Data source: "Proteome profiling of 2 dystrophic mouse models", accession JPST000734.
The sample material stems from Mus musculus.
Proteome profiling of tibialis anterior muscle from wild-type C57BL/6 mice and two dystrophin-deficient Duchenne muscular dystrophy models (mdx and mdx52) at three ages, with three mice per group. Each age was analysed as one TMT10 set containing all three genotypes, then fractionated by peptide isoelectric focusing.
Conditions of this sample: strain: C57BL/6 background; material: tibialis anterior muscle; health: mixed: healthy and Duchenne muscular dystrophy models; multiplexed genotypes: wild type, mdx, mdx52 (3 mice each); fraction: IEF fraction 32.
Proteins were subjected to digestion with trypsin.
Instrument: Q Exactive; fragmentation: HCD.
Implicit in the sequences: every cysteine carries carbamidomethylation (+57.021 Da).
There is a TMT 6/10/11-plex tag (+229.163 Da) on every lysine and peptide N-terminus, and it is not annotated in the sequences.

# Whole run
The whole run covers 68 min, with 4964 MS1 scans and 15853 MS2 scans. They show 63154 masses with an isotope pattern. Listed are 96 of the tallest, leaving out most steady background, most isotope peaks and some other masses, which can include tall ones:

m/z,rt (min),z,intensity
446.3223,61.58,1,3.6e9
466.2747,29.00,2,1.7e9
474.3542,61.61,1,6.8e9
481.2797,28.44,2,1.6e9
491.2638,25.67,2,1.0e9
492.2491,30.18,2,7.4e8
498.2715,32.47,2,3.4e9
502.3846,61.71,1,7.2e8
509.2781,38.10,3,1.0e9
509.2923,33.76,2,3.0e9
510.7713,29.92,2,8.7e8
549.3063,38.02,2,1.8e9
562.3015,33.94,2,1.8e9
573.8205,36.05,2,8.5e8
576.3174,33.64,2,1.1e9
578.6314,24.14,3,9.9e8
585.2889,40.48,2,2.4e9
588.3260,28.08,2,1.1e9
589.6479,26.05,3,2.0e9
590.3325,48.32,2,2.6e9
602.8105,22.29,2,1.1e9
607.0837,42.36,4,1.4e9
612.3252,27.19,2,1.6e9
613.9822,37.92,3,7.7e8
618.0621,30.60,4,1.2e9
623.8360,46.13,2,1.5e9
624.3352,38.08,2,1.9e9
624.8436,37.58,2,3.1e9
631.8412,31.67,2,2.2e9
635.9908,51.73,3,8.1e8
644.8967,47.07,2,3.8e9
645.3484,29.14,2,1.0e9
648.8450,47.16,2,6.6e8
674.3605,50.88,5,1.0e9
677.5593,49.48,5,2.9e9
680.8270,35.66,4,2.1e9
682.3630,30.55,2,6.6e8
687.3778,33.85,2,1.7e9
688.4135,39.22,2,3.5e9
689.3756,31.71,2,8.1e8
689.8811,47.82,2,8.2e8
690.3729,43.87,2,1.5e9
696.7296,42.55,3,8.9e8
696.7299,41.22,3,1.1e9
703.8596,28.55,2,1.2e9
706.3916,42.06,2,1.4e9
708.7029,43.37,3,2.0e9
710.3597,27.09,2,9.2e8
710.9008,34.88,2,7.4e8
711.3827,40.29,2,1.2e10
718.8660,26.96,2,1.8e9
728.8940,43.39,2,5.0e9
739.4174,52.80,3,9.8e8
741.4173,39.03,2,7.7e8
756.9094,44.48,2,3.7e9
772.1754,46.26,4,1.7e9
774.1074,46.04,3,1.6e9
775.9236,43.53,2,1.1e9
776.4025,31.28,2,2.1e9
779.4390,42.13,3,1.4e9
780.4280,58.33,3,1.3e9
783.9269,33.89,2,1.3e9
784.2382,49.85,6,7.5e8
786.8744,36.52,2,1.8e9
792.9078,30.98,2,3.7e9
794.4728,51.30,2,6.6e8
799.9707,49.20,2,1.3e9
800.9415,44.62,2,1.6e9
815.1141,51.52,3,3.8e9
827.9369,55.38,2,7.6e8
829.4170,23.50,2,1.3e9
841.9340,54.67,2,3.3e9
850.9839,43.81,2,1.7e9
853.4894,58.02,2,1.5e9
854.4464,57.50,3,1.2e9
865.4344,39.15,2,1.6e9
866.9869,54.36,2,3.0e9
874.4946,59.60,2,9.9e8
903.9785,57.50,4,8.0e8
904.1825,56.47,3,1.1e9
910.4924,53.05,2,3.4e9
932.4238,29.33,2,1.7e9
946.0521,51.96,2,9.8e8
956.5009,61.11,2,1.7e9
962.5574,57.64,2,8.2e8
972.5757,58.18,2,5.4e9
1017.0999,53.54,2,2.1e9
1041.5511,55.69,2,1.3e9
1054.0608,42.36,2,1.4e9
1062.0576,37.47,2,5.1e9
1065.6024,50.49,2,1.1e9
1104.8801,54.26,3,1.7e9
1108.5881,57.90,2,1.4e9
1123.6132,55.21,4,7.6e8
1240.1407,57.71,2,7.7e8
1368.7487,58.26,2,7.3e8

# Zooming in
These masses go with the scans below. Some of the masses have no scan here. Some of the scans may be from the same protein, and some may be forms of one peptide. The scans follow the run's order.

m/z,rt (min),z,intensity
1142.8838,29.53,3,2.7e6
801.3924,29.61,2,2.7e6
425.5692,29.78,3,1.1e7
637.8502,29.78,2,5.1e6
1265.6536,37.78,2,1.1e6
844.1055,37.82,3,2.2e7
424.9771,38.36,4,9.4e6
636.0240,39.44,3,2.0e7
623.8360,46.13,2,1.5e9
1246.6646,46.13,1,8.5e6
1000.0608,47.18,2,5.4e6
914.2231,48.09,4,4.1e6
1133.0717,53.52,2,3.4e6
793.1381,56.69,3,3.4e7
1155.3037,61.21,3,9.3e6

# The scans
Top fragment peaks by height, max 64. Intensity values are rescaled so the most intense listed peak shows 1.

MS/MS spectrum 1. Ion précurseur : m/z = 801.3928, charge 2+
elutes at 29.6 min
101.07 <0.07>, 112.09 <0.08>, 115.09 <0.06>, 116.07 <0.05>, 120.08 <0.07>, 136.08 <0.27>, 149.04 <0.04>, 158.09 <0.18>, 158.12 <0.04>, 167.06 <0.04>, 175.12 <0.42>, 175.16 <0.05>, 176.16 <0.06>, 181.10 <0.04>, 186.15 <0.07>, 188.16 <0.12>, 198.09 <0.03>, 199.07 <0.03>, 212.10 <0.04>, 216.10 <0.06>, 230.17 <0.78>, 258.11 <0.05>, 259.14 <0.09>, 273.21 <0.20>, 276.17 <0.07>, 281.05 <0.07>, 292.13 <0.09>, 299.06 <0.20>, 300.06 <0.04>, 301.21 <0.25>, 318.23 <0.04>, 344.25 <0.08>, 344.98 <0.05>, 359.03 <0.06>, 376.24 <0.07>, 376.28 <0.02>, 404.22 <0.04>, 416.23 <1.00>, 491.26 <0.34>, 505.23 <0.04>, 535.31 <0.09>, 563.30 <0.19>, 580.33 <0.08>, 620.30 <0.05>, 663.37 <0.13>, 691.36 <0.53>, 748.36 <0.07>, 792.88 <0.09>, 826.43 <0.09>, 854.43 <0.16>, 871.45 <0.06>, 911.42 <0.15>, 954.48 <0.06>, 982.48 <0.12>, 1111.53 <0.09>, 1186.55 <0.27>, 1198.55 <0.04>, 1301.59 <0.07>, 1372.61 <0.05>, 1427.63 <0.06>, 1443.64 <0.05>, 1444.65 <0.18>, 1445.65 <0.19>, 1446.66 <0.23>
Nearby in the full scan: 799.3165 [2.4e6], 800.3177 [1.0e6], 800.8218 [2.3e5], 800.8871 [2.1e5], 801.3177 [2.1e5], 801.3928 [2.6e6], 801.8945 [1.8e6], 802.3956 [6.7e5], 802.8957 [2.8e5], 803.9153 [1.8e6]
Candidate sequences:
  ADFQYQESQTR | secure
Protein: Protein FAM76A (Fam76a, Q922G2)
Peaks accounted for: {"101.07": "immonium Q", "112.09": "immonium R-17", "120.08": "immonium F", "136.08": "immonium Y", "158.09": "y(1)-17", "175.12": "y(1)", "198.09": "internal-SQ-18", "216.10": "internal-SQ", "230.17": "intact tag", "258.11": "internal-QE", "259.14": "y(2)-17", "273.21": "a(1)", "276.17": "y(2)", "292.13": "internal-QY", "301.21": "b(1)", "404.22": "y(3)", "416.23": "b(2)", "491.26": "y(4)", "535.31": "a(3)", "563.30": "b(3)", "620.30": "y(5)", "663.37": "a(4)", "691.36": "b(4)", "748.36": "y(6)", "792.88": "precursor-17^2", "826.43": "a(5)", "854.43": "b(5)", "911.42": "y(7)", "954.48": "a(6)", "982.48": "b(6)", "1111.53": "b(7)", "1186.55": "y(9)", "1198.55": "b(8)", "1301.59": "y(10)"}

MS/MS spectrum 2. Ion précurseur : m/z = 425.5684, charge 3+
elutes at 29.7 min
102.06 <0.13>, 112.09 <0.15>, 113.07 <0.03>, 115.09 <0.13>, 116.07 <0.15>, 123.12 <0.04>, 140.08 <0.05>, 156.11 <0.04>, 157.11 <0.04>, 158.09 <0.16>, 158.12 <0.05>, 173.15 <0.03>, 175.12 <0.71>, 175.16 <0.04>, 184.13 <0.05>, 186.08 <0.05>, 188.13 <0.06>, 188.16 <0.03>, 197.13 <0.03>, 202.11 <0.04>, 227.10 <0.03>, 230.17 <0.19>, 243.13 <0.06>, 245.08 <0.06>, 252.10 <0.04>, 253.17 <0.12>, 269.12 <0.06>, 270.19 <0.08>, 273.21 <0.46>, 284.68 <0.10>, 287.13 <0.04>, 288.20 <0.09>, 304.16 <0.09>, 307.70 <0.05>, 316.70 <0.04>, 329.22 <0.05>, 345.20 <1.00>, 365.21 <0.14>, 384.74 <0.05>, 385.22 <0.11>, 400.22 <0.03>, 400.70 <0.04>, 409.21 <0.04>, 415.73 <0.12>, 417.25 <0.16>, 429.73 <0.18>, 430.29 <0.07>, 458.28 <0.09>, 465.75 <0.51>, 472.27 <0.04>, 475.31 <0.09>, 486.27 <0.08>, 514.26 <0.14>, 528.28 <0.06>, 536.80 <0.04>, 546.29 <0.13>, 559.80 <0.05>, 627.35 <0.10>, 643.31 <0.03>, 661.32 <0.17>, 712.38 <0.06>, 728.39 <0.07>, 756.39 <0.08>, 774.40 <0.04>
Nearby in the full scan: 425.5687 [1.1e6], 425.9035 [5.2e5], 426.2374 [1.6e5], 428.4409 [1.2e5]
Candidate sequences:
  DLRDELER | secure
Protein: GTPase IMAP family member 4 (Gimap4, Q99JY3)
Peaks accounted for: {"102.06": "immonium E", "112.09": "immonium R-17", "157.11": "y(1)-18", "158.09": "y(1)-17", "175.12": "y(1)", "230.17": "intact tag", "243.13": "internal-EL", "245.08": "internal-DE", "270.19": "internal-LR", "287.13": "y(2)-17", "304.16": "y(2)", "307.70": "b(3)^2", "345.20": "b(1)", "365.21": "b(4)^2", "385.22": "internal-LRD", "400.22": "y(3)-17", "400.70": "y(6)-17^2", "409.21": "y(6)^2", "417.25": "y(3)", "429.73": "b(5)^2", "430.29": "a(2)", "458.28": "b(2)", "465.75": "y(7)^2", "486.27": "b(6)^2", "514.26": "internal-LRDE", "528.28": "y(4)-18", "546.29": "y(4)", "643.31": "y(5)-18", "661.32": "y(5)", "712.38": "b(4)-17"}

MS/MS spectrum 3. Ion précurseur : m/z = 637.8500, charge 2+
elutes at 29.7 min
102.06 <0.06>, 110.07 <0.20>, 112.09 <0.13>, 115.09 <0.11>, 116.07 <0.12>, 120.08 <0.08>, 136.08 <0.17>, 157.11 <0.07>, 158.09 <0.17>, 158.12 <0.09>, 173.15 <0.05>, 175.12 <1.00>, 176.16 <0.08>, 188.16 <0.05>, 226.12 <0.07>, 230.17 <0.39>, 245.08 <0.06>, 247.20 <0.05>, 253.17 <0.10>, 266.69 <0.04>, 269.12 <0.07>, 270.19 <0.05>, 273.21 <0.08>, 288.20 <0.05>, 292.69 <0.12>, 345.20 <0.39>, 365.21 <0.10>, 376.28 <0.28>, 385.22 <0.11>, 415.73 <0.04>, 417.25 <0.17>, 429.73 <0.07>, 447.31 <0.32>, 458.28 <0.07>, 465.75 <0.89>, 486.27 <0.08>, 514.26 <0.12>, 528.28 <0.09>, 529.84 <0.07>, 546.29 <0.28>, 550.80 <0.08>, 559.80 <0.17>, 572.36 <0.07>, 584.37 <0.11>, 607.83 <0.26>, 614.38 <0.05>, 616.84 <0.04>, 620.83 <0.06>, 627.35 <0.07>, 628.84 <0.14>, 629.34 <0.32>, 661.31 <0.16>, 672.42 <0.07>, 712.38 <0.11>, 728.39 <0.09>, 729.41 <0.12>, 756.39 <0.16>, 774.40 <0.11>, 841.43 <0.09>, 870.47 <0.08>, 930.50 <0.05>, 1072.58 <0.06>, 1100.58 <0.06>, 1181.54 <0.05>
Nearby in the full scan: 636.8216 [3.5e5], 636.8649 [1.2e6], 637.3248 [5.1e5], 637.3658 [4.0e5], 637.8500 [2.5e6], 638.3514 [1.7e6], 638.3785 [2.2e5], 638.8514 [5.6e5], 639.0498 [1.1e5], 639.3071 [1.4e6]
The same neutral mass as scan 2, in a different charge state and at about the same time. Recurring here: that scan's b(4)^2, b(5)^2, b(6)^2, y(1), y(3), y(4), y(5) and y(7)^2.
Candidate sequences:
  DLRDELER | secure
Protein: GTPase IMAP family member 4 (Gimap4, Q99JY3)
Peaks accounted for: {"102.06": "immonium E", "112.09": "immonium R-17", "157.11": "y(1)-18", "158.09": "y(1)-17", "175.12": "y(1)", "230.17": "intact tag", "245.08": "internal-DE", "270.19": "internal-LR", "345.20": "b(1)", "365.21": "b(4)^2", "385.22": "internal-LRD", "417.25": "y(3)", "429.73": "b(5)^2", "458.28": "b(2)", "465.75": "y(7)^2", "486.27": "b(6)^2", "514.26": "internal-LRDE", "528.28": "y(4)-18", "546.29": "y(4)", "550.80": "b(7)^2", "614.38": "b(3)", "628.84": "precursor-18^2", "629.34": "precursor-17^2", "661.31": "y(5)", "712.38": "b(4)-17", "729.41": "b(4)", "841.43": "b(5)-17", "930.50": "y(7)", "1072.58": "a(7)", "1100.58": "b(7)"}

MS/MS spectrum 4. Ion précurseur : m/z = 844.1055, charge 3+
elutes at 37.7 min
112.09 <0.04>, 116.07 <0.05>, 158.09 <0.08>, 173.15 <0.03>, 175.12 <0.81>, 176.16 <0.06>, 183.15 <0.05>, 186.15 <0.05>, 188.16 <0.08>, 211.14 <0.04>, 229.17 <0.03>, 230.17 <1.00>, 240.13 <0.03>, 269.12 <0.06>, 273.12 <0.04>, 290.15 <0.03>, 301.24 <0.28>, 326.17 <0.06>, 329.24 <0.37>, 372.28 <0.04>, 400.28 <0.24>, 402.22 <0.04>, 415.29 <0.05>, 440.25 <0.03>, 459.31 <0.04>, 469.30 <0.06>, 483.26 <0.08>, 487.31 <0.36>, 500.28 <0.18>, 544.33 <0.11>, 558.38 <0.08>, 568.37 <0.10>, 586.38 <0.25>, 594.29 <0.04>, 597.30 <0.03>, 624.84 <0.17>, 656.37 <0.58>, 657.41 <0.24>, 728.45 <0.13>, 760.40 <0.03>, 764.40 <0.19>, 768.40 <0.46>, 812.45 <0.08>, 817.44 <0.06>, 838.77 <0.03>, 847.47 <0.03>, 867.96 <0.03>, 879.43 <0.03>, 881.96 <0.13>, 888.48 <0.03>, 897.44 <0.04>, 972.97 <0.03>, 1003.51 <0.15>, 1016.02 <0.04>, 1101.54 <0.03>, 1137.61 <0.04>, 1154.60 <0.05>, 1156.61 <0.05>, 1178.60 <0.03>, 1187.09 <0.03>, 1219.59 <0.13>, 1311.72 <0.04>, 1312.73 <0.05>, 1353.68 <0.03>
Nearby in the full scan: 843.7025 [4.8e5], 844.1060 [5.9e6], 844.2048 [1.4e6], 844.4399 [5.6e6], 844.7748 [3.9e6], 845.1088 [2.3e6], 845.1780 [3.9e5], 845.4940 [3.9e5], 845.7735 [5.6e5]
Candidate sequences:
  VASVAACDTDGKEPGNPLDR | secure
Protein: Transcription elongation factor, mitochondrial (Tefm, Q5SSK3)
Peaks accounted for: {"112.09": "immonium R-17", "158.09": "y(1)-17", "175.12": "y(1)", "183.15": "internal-PL-28", "211.14": "internal-PL", "230.17": "intact tag", "269.12": "internal-PGN", "273.12": "y(2)-17", "290.15": "y(2)", "301.24": "a(1)", "326.17": "internal-PLD", "329.24": "b(1)", "372.28": "a(2)", "400.28": "b(2)", "415.29": "internal-GK", "459.31": "a(3)", "469.30": "b(3)-18", "483.26": "y(4)-17", "487.31": "b(3)", "500.28": "y(4)", "544.33": "internal-GKE", "558.38": "a(4)", "568.37": "b(4)-18", "586.38": "b(4)", "594.29": "internal-PGNPLD", "597.30": "y(5)-17", "656.37": "y(10)^2", "657.41": "b(5)", "728.45": "b(6)", "764.40": "y(12)^2", "768.40": "y(7)", "817.44": "b(12)^2", "879.43": "y(8)-18", "881.96": "b(13)^2", "888.48": "b(7)", "897.44": "y(8)", "972.97": "y(16)^2", "1003.51": "b(8)", "1016.02": "b(16)^2", "1101.54": "y(19)^2", "1178.60": "b(19)^2", "1219.59": "b(10)", "1311.72": "y(10)", "1312.73": "y(10) M+1"}

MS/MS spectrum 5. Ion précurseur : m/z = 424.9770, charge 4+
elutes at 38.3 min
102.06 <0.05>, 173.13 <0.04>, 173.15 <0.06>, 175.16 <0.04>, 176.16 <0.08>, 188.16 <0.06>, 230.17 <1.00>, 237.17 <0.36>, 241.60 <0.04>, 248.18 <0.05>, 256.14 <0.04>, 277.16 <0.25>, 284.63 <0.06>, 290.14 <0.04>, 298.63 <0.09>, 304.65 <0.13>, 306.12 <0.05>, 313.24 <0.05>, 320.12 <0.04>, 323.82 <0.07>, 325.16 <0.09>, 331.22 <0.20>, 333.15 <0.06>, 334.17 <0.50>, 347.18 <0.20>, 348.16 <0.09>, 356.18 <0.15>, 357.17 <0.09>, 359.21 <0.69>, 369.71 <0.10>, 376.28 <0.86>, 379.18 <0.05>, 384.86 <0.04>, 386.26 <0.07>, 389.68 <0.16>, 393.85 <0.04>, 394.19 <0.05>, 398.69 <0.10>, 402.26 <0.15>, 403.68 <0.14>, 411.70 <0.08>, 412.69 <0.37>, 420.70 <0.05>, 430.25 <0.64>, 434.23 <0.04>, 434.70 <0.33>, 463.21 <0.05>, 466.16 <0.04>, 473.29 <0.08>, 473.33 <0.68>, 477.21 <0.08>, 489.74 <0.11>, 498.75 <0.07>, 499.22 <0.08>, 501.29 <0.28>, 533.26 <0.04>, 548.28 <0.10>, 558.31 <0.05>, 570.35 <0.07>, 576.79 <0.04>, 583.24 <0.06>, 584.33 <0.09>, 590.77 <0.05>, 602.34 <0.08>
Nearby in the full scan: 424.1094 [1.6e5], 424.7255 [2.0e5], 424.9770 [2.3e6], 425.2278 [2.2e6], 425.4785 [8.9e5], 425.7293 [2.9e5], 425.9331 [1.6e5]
Candidate sequences:
  EAATVEELNPK + a calcium ion in place of two protons (+37.947 Da) (site open) | probable
Protein: Nucleosome assembly protein 1-like 4 (Nap1l4, Q78ZA7)
Peaks accounted for: {"102.06": "immonium E", "230.17": "intact tag", "237.17": "y(2)^2", "331.22": "a(1)", "359.21": "b(1)", "376.28": "y(1)", "402.26": "a(2)", "430.25": "b(2)", "434.23": "y(5)^2", "473.29": "a(3)", "473.33": "y(2)", "489.74": "y(6)-18^2", "498.75": "y(6)^2", "501.29": "b(3)", "548.28": "y(7)^2", "570.35": "y(3)-17", "584.33": "b(4)-18", "602.34": "b(4)"}

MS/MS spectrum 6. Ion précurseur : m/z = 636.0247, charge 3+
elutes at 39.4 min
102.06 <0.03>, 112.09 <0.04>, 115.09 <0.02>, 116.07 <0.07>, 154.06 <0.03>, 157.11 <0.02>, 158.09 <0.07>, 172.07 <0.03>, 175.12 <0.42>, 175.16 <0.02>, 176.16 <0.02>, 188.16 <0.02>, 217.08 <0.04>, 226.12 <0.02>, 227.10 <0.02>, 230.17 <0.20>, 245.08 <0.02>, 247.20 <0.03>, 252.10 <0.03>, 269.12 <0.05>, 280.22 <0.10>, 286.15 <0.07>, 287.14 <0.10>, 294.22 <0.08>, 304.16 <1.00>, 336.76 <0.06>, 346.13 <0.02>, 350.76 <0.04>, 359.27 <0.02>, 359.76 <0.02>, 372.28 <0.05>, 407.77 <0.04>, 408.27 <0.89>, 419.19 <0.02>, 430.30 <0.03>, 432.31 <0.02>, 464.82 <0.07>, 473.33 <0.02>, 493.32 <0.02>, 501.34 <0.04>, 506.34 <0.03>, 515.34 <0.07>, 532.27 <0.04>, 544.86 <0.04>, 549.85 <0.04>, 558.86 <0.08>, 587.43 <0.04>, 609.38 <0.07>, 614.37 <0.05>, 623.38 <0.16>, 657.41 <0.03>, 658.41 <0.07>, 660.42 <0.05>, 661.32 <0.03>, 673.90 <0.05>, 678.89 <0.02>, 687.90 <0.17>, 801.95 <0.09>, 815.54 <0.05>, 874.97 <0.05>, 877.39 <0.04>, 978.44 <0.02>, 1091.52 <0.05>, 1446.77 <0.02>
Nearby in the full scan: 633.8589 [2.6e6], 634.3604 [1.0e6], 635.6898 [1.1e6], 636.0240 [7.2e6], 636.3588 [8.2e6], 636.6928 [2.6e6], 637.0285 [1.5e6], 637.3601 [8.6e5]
Candidate sequences:
  KLDLTSEELDER | secure
Protein: Myosin XVIIIb (Myo18b, E9PV66)
Peaks accounted for: {"102.06": "immonium E", "112.09": "immonium R-17", "157.11": "y(1)-18", "158.09": "y(1)-17", "175.12": "y(1)", "217.08": "internal-SE", "230.17": "intact tag", "245.08": "internal-DE", "286.15": "y(2)-18", "287.14": "y(2)-17", "294.22": "b(1)^2", "304.16": "y(2)", "346.13": "internal-SEE", "350.76": "b(2)^2", "408.27": "b(3)^2", "419.19": "y(3)", "464.82": "b(4)^2", "506.34": "b(5)-18^2", "515.34": "b(5)^2", "532.27": "y(4)", "549.85": "b(6)-18^2", "558.86": "b(6)^2", "587.43": "b(1)", "614.37": "b(7)-18^2", "623.38": "b(7)^2", "661.32": "y(5)", "678.89": "b(8)-18^2", "687.90": "b(8)^2", "801.95": "b(10)^2", "815.54": "b(3)", "877.39": "y(7)", "978.44": "y(8)", "1091.52": "y(9)"}

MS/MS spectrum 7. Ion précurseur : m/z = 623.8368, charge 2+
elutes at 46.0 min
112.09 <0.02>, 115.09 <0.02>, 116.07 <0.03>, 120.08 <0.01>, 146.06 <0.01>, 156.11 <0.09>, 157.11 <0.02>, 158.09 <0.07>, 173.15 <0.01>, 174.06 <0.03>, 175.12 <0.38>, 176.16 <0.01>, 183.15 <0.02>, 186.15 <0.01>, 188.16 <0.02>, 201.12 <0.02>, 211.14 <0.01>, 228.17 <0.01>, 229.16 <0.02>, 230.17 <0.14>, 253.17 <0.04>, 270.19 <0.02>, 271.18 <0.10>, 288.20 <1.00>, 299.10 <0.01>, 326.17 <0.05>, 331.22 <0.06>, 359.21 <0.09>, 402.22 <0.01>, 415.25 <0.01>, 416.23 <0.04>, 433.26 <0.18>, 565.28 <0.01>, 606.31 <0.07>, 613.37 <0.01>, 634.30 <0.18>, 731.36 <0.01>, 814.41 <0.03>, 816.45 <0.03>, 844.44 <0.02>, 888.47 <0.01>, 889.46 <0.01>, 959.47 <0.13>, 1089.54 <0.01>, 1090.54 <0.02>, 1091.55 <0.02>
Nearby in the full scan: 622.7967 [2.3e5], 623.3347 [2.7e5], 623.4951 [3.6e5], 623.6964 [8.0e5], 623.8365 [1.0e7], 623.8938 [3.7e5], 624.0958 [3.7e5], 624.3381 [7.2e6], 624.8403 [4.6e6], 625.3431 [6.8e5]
Candidate sequences:
  EGW[+31.9898]PLDIR | probable
Protein: Aconitate hydratase, mitochondrial (Aco2, Q99KI0)
Peaks accounted for: {"112.09": "immonium R-17", "157.11": "y(1)-18", "158.09": "y(1)-17", "175.12": "y(1)", "183.15": "internal-PL-28", "211.14": "internal-PL", "230.17": "intact tag", "270.19": "y(2)-18", "271.18": "y(2)-17", "288.20": "y(2)", "326.17": "internal-PLD", "331.22": "a(1)", "359.21": "b(1)", "416.23": "b(2)", "606.31": "a(3)", "613.37": "y(5)", "634.30": "b(3)", "731.36": "b(4)", "814.41": "y(6)-17", "816.45": "a(5)", "844.44": "b(5)", "959.47": "b(6)"}

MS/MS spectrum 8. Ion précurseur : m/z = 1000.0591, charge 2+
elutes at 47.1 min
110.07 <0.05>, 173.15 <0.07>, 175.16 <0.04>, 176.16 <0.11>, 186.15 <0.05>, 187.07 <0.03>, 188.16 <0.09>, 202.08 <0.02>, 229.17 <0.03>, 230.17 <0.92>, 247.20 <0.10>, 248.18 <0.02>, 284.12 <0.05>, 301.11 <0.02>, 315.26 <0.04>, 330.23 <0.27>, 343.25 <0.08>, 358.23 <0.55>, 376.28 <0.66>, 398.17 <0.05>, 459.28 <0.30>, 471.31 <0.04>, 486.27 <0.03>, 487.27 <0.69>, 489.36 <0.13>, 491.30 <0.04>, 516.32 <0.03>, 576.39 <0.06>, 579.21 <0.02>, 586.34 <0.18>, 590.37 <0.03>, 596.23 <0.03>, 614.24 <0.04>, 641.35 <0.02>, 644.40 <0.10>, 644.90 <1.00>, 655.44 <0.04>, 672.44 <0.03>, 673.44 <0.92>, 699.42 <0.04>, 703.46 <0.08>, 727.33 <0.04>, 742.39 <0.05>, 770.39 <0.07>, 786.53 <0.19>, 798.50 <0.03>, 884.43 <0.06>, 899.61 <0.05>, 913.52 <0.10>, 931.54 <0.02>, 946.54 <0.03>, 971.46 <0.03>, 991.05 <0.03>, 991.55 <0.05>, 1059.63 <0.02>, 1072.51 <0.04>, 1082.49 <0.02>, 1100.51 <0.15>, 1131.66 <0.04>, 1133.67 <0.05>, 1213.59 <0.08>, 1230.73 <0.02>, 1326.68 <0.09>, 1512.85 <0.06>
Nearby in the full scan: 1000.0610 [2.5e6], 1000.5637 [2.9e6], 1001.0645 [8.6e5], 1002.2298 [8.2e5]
Candidate sequences:
  QEPGENSEILPSLK | secure
Protein: Glutathione peroxidase 3 (Gpx3, P46412)
Peaks accounted for: {"187.07": "internal-GE", "202.08": "internal-NS", "230.17": "intact tag", "284.12": "internal-EPG", "301.11": "internal-GEN", "330.23": "a(1)", "358.23": "b(1)", "376.28": "y(1)", "398.17": "internal-PGEN", "459.28": "a(2)", "487.27": "b(2)", "489.36": "y(2)", "576.39": "y(3)", "614.24": "internal-PGENSE", "641.35": "b(4)", "655.44": "y(4)-18", "673.44": "y(4)", "742.39": "a(5)", "770.39": "b(5)", "786.53": "y(5)", "884.43": "b(6)", "899.61": "y(6)", "971.46": "b(7)", "991.05": "precursor-18^2", "991.55": "precursor-17^2", "1072.51": "a(8)", "1082.49": "b(8)-18", "1100.51": "b(8)", "1213.59": "b(9)", "1326.68": "b(10)", "1512.85": "y(12)"}

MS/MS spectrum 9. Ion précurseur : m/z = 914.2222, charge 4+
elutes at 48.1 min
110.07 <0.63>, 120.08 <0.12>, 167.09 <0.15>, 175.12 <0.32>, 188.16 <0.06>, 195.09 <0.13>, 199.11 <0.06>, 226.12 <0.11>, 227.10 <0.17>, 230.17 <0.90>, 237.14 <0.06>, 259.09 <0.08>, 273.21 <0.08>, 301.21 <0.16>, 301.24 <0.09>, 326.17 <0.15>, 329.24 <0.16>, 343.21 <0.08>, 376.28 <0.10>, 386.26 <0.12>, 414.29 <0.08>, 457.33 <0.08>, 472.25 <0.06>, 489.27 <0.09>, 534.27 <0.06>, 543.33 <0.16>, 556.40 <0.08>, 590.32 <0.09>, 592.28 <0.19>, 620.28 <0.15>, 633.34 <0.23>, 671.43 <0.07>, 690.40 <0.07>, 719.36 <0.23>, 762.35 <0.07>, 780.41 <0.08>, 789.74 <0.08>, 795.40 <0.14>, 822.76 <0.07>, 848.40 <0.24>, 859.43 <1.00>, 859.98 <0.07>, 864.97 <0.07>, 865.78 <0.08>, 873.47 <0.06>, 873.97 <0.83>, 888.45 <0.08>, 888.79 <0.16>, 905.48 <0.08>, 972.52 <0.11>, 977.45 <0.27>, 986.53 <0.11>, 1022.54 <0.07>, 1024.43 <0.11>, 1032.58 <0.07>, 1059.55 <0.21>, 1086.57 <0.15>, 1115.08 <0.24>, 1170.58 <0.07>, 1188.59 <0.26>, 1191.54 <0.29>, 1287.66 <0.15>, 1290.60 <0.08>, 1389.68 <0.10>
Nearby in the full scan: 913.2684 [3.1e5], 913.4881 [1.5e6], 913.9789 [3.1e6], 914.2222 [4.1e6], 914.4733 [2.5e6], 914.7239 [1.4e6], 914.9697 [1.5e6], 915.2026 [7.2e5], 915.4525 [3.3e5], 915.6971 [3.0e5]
Candidate sequences:
  VCTEEEVDVVKPQAEGHVESIPEVVMER as its M+1 isotope | secure
Protein: Myosin XVIIIb (Myo18b, E9PV66)
Peaks accounted for: {"110.07": "immonium H", "167.09": "internal-GH-28", "175.12": "y(1)", "195.09": "internal-GH", "199.11": "internal-PE-28", "226.12": "internal-PQ", "227.10": "internal-PE", "230.17": "intact tag", "237.14": "internal-HV", "259.09": "internal-EE", "301.24": "a(1)", "326.17": "internal-PEV", "329.24": "b(1)", "457.33": "internal-VK", "489.27": "b(2)", "534.27": "y(4)", "556.40": "internal-VVK", "590.32": "b(3)", "620.28": "internal-PQAEGH", "633.34": "y(5)", "671.43": "internal-DVVK", "719.36": "b(4)", "848.40": "b(5)", "859.43": "y(7)", "864.97": "b(11)-18^2", "873.97": "b(11)^2", "972.52": "y(8)", "977.45": "b(6)", "986.53": "b(13)^2", "1059.55": "y(9)", "1086.57": "b(15)^2", "1115.08": "b(16)^2", "1170.58": "y(10)-18", "1188.59": "y(10)", "1191.54": "b(8)", "1287.66": "y(11)", "1290.60": "b(9)", "1389.68": "b(10)"}

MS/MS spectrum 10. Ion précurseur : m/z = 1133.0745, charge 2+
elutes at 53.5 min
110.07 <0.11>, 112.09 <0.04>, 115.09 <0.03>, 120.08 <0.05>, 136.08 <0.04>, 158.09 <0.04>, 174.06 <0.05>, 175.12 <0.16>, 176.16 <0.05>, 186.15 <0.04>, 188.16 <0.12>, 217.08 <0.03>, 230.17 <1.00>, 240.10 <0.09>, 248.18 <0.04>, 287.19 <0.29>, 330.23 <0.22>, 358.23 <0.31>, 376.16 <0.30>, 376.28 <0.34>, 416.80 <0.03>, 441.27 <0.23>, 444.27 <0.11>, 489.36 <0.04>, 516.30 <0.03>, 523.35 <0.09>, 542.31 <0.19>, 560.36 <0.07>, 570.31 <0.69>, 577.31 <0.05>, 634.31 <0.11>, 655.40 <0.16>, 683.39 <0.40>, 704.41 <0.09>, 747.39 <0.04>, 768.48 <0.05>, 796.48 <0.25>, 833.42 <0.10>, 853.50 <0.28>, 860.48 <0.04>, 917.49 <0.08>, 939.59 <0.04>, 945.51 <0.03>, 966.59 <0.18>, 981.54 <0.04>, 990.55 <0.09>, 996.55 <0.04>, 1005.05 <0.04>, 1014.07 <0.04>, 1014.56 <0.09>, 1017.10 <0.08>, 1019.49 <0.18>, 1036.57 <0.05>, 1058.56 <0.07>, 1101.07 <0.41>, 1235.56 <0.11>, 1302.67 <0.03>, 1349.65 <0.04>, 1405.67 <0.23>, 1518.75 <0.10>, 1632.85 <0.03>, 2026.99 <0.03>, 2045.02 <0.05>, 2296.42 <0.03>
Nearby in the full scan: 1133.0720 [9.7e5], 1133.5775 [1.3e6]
Candidate sequences:
  GAM[+15.9949]ELLGISEGEQQAIW[+31.9898]R | probable
Protein: Myosin XVIIIb (Myo18b, E9PV66)
Peaks accounted for: {"112.09": "immonium R-17", "158.09": "y(1)-17", "175.12": "y(1)", "230.17": "intact tag", "287.19": "b(1)", "330.23": "a(2)", "358.23": "b(2)", "376.16": "y(2)-17", "441.27": "b(3)-64", "570.31": "b(4)-64", "577.31": "y(4)", "634.31": "b(4)", "683.39": "b(5)-64", "747.39": "b(5)", "796.48": "b(6)-64", "833.42": "y(6)", "853.50": "b(7)-64", "860.48": "b(6)", "917.49": "b(7)", "966.59": "b(8)-64", "1019.49": "y(8)", "1101.07": "precursor-64^2", "1235.56": "y(10)", "1405.67": "y(12)", "1518.75": "y(13)"}

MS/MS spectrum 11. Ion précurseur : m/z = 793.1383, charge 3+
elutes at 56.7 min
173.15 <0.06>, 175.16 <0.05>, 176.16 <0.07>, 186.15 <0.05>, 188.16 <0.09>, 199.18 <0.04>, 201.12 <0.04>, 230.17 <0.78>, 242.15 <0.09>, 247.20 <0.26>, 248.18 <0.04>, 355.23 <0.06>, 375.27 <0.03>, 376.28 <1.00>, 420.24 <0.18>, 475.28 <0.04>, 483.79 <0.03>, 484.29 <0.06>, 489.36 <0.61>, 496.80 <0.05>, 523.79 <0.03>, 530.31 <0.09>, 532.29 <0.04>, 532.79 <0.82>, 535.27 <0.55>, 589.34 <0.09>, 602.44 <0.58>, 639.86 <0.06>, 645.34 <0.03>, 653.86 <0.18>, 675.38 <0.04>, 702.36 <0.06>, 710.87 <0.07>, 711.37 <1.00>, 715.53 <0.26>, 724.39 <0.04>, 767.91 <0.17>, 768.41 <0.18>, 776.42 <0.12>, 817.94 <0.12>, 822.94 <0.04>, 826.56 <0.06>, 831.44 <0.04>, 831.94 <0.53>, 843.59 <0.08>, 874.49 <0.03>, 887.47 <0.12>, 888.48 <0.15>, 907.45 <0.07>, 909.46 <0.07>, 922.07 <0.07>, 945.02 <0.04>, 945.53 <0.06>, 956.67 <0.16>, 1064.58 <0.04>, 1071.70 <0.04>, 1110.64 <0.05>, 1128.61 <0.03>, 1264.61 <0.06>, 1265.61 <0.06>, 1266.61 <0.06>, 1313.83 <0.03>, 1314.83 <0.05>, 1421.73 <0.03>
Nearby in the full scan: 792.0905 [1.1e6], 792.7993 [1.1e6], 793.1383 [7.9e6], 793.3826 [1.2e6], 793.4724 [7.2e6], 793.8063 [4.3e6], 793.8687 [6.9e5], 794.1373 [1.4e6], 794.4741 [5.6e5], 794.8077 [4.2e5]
Candidate sequences:
  W[+3.9949]DGKDLEDLQILIK | probable
Protein: Aconitate hydratase, mitochondrial (Aco2, Q99KI0)
Peaks accounted for: {"230.17": "intact tag", "242.15": "internal-LQ", "355.23": "internal-LQI", "376.28": "y(1)", "420.24": "b(1)", "475.28": "b(4)^2", "489.36": "y(2)", "523.79": "b(5)-18^2", "530.31": "internal-DGK", "532.79": "b(5)^2", "535.27": "b(2)", "589.34": "b(6)^2", "602.44": "y(3)", "645.34": "b(7)-17^2", "653.86": "b(7)^2", "702.36": "b(8)-18^2", "711.37": "b(8)^2", "715.53": "y(4)", "767.91": "b(9)^2", "768.41": "b(9)^2 M+1", "822.94": "b(10)-18^2", "826.56": "y(5)-17", "831.94": "b(10)^2", "843.59": "y(5)", "888.48": "b(11)^2", "922.07": "y(12)^2", "945.02": "b(12)^2", "945.53": "b(12)^2 M+1", "956.67": "y(6)", "1064.58": "b(5)", "1071.70": "y(7)", "1313.83": "y(9)", "1314.83": "y(9) M+1", "1421.73": "b(8)"}

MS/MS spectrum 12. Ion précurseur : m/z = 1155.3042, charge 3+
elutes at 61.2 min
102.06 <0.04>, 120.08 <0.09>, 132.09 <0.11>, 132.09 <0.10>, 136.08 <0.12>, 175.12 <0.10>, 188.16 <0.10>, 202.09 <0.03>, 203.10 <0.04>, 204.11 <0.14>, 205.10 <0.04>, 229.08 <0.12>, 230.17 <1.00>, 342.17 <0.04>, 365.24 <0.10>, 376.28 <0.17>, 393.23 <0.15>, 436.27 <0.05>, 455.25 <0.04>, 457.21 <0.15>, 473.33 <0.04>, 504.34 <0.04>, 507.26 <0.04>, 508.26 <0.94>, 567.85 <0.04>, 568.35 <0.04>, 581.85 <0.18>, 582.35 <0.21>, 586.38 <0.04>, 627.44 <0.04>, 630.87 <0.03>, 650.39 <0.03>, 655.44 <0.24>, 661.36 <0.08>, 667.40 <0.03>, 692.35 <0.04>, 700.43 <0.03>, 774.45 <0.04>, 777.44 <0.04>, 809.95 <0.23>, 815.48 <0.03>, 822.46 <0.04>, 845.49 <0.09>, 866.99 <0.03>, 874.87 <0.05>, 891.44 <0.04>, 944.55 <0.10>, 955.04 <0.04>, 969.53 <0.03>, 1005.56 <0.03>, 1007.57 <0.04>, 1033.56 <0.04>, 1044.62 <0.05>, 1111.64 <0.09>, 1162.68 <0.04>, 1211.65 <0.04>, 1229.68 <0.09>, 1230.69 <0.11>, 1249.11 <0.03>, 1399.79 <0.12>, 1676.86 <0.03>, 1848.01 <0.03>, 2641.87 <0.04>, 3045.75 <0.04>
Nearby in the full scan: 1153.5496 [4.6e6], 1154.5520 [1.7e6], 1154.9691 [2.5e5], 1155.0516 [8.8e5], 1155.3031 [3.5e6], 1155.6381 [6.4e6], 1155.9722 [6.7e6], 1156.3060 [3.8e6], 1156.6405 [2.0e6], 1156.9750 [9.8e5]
Candidate sequences:
  YDPSLKPPFDIGFEGIGEVVALGLSASAR | probable
Protein: Prostaglandin reductase-3 (Ptgr3, Q8BGC4)
Peaks accounted for: {"120.08": "immonium F", "136.08": "immonium Y", "175.12": "y(1)", "230.17": "intact tag", "365.24": "a(1)", "393.23": "b(1)", "457.21": "internal-PPFD", "508.26": "b(2)", "581.85": "b(6)^2", "582.35": "b(6)^2 M+1", "655.44": "internal-PSLK", "661.36": "y(7)", "692.35": "b(4)", "774.45": "y(8)", "809.95": "b(10)^2", "845.49": "y(9)", "944.55": "y(10)", "1162.68": "b(6)", "1229.68": "y(13)", "1230.69": "y(13) M+1", "1399.79": "y(15)"}

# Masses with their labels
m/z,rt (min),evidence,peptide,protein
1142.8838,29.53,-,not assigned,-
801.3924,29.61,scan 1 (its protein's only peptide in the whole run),ADFQYQESQTR,Fam76a (rests on one peptide)
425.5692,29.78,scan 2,DLRDELER,Gimap4
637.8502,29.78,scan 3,DLRDELER,Gimap4
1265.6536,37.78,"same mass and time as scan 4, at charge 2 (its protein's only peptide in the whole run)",VASVAACDTDGKEPGNPLDR,Tefm (rests on one peptide)
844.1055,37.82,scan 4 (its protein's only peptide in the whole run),VASVAACDTDGKEPGNPLDR,Tefm (rests on one peptide)
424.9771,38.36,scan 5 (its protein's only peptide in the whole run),EAATVEELNPK with a calcium ion in place of two protons (+37.947 Da); the site is not settled,Nap1l4 (rests on one peptide)
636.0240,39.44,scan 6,KLDLTSEELDER,Myo18b
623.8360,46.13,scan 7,EGW[+31.9898]PLDIR,Aco2
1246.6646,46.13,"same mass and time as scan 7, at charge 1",EGW[+31.9898]PLDIR,Aco2
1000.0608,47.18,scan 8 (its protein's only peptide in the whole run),QEPGENSEILPSLK,Gpx3 (rests on one peptide)
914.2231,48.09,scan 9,VCTEEEVDVVKPQAEGHVESIPEVVMER as its M+1 isotope,Myo18b
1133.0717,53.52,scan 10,GAM[+15.9949]ELLGISEGEQQAIW[+31.9898]R,Myo18b
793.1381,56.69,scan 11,W[+3.9949]DGKDLEDLQILIK,Aco2
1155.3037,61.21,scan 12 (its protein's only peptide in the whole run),YDPSLKPPFDIGFEGIGEVVALGLSASAR,Ptgr3 (rests on one peptide)

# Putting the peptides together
- Scans 6, 9 and 10: 3 peptides of Myosin XVIIIb (Myo18b, E9PV66). These scans cover residues 490-517, 848-865 and 1323-1334 of its 2605 residues.
- Scans 7 and 11: 2 peptides of Aconitate hydratase, mitochondrial (Aco2, Q99KI0). These scans cover residues 371-378 and 574-587 of its 780 residues.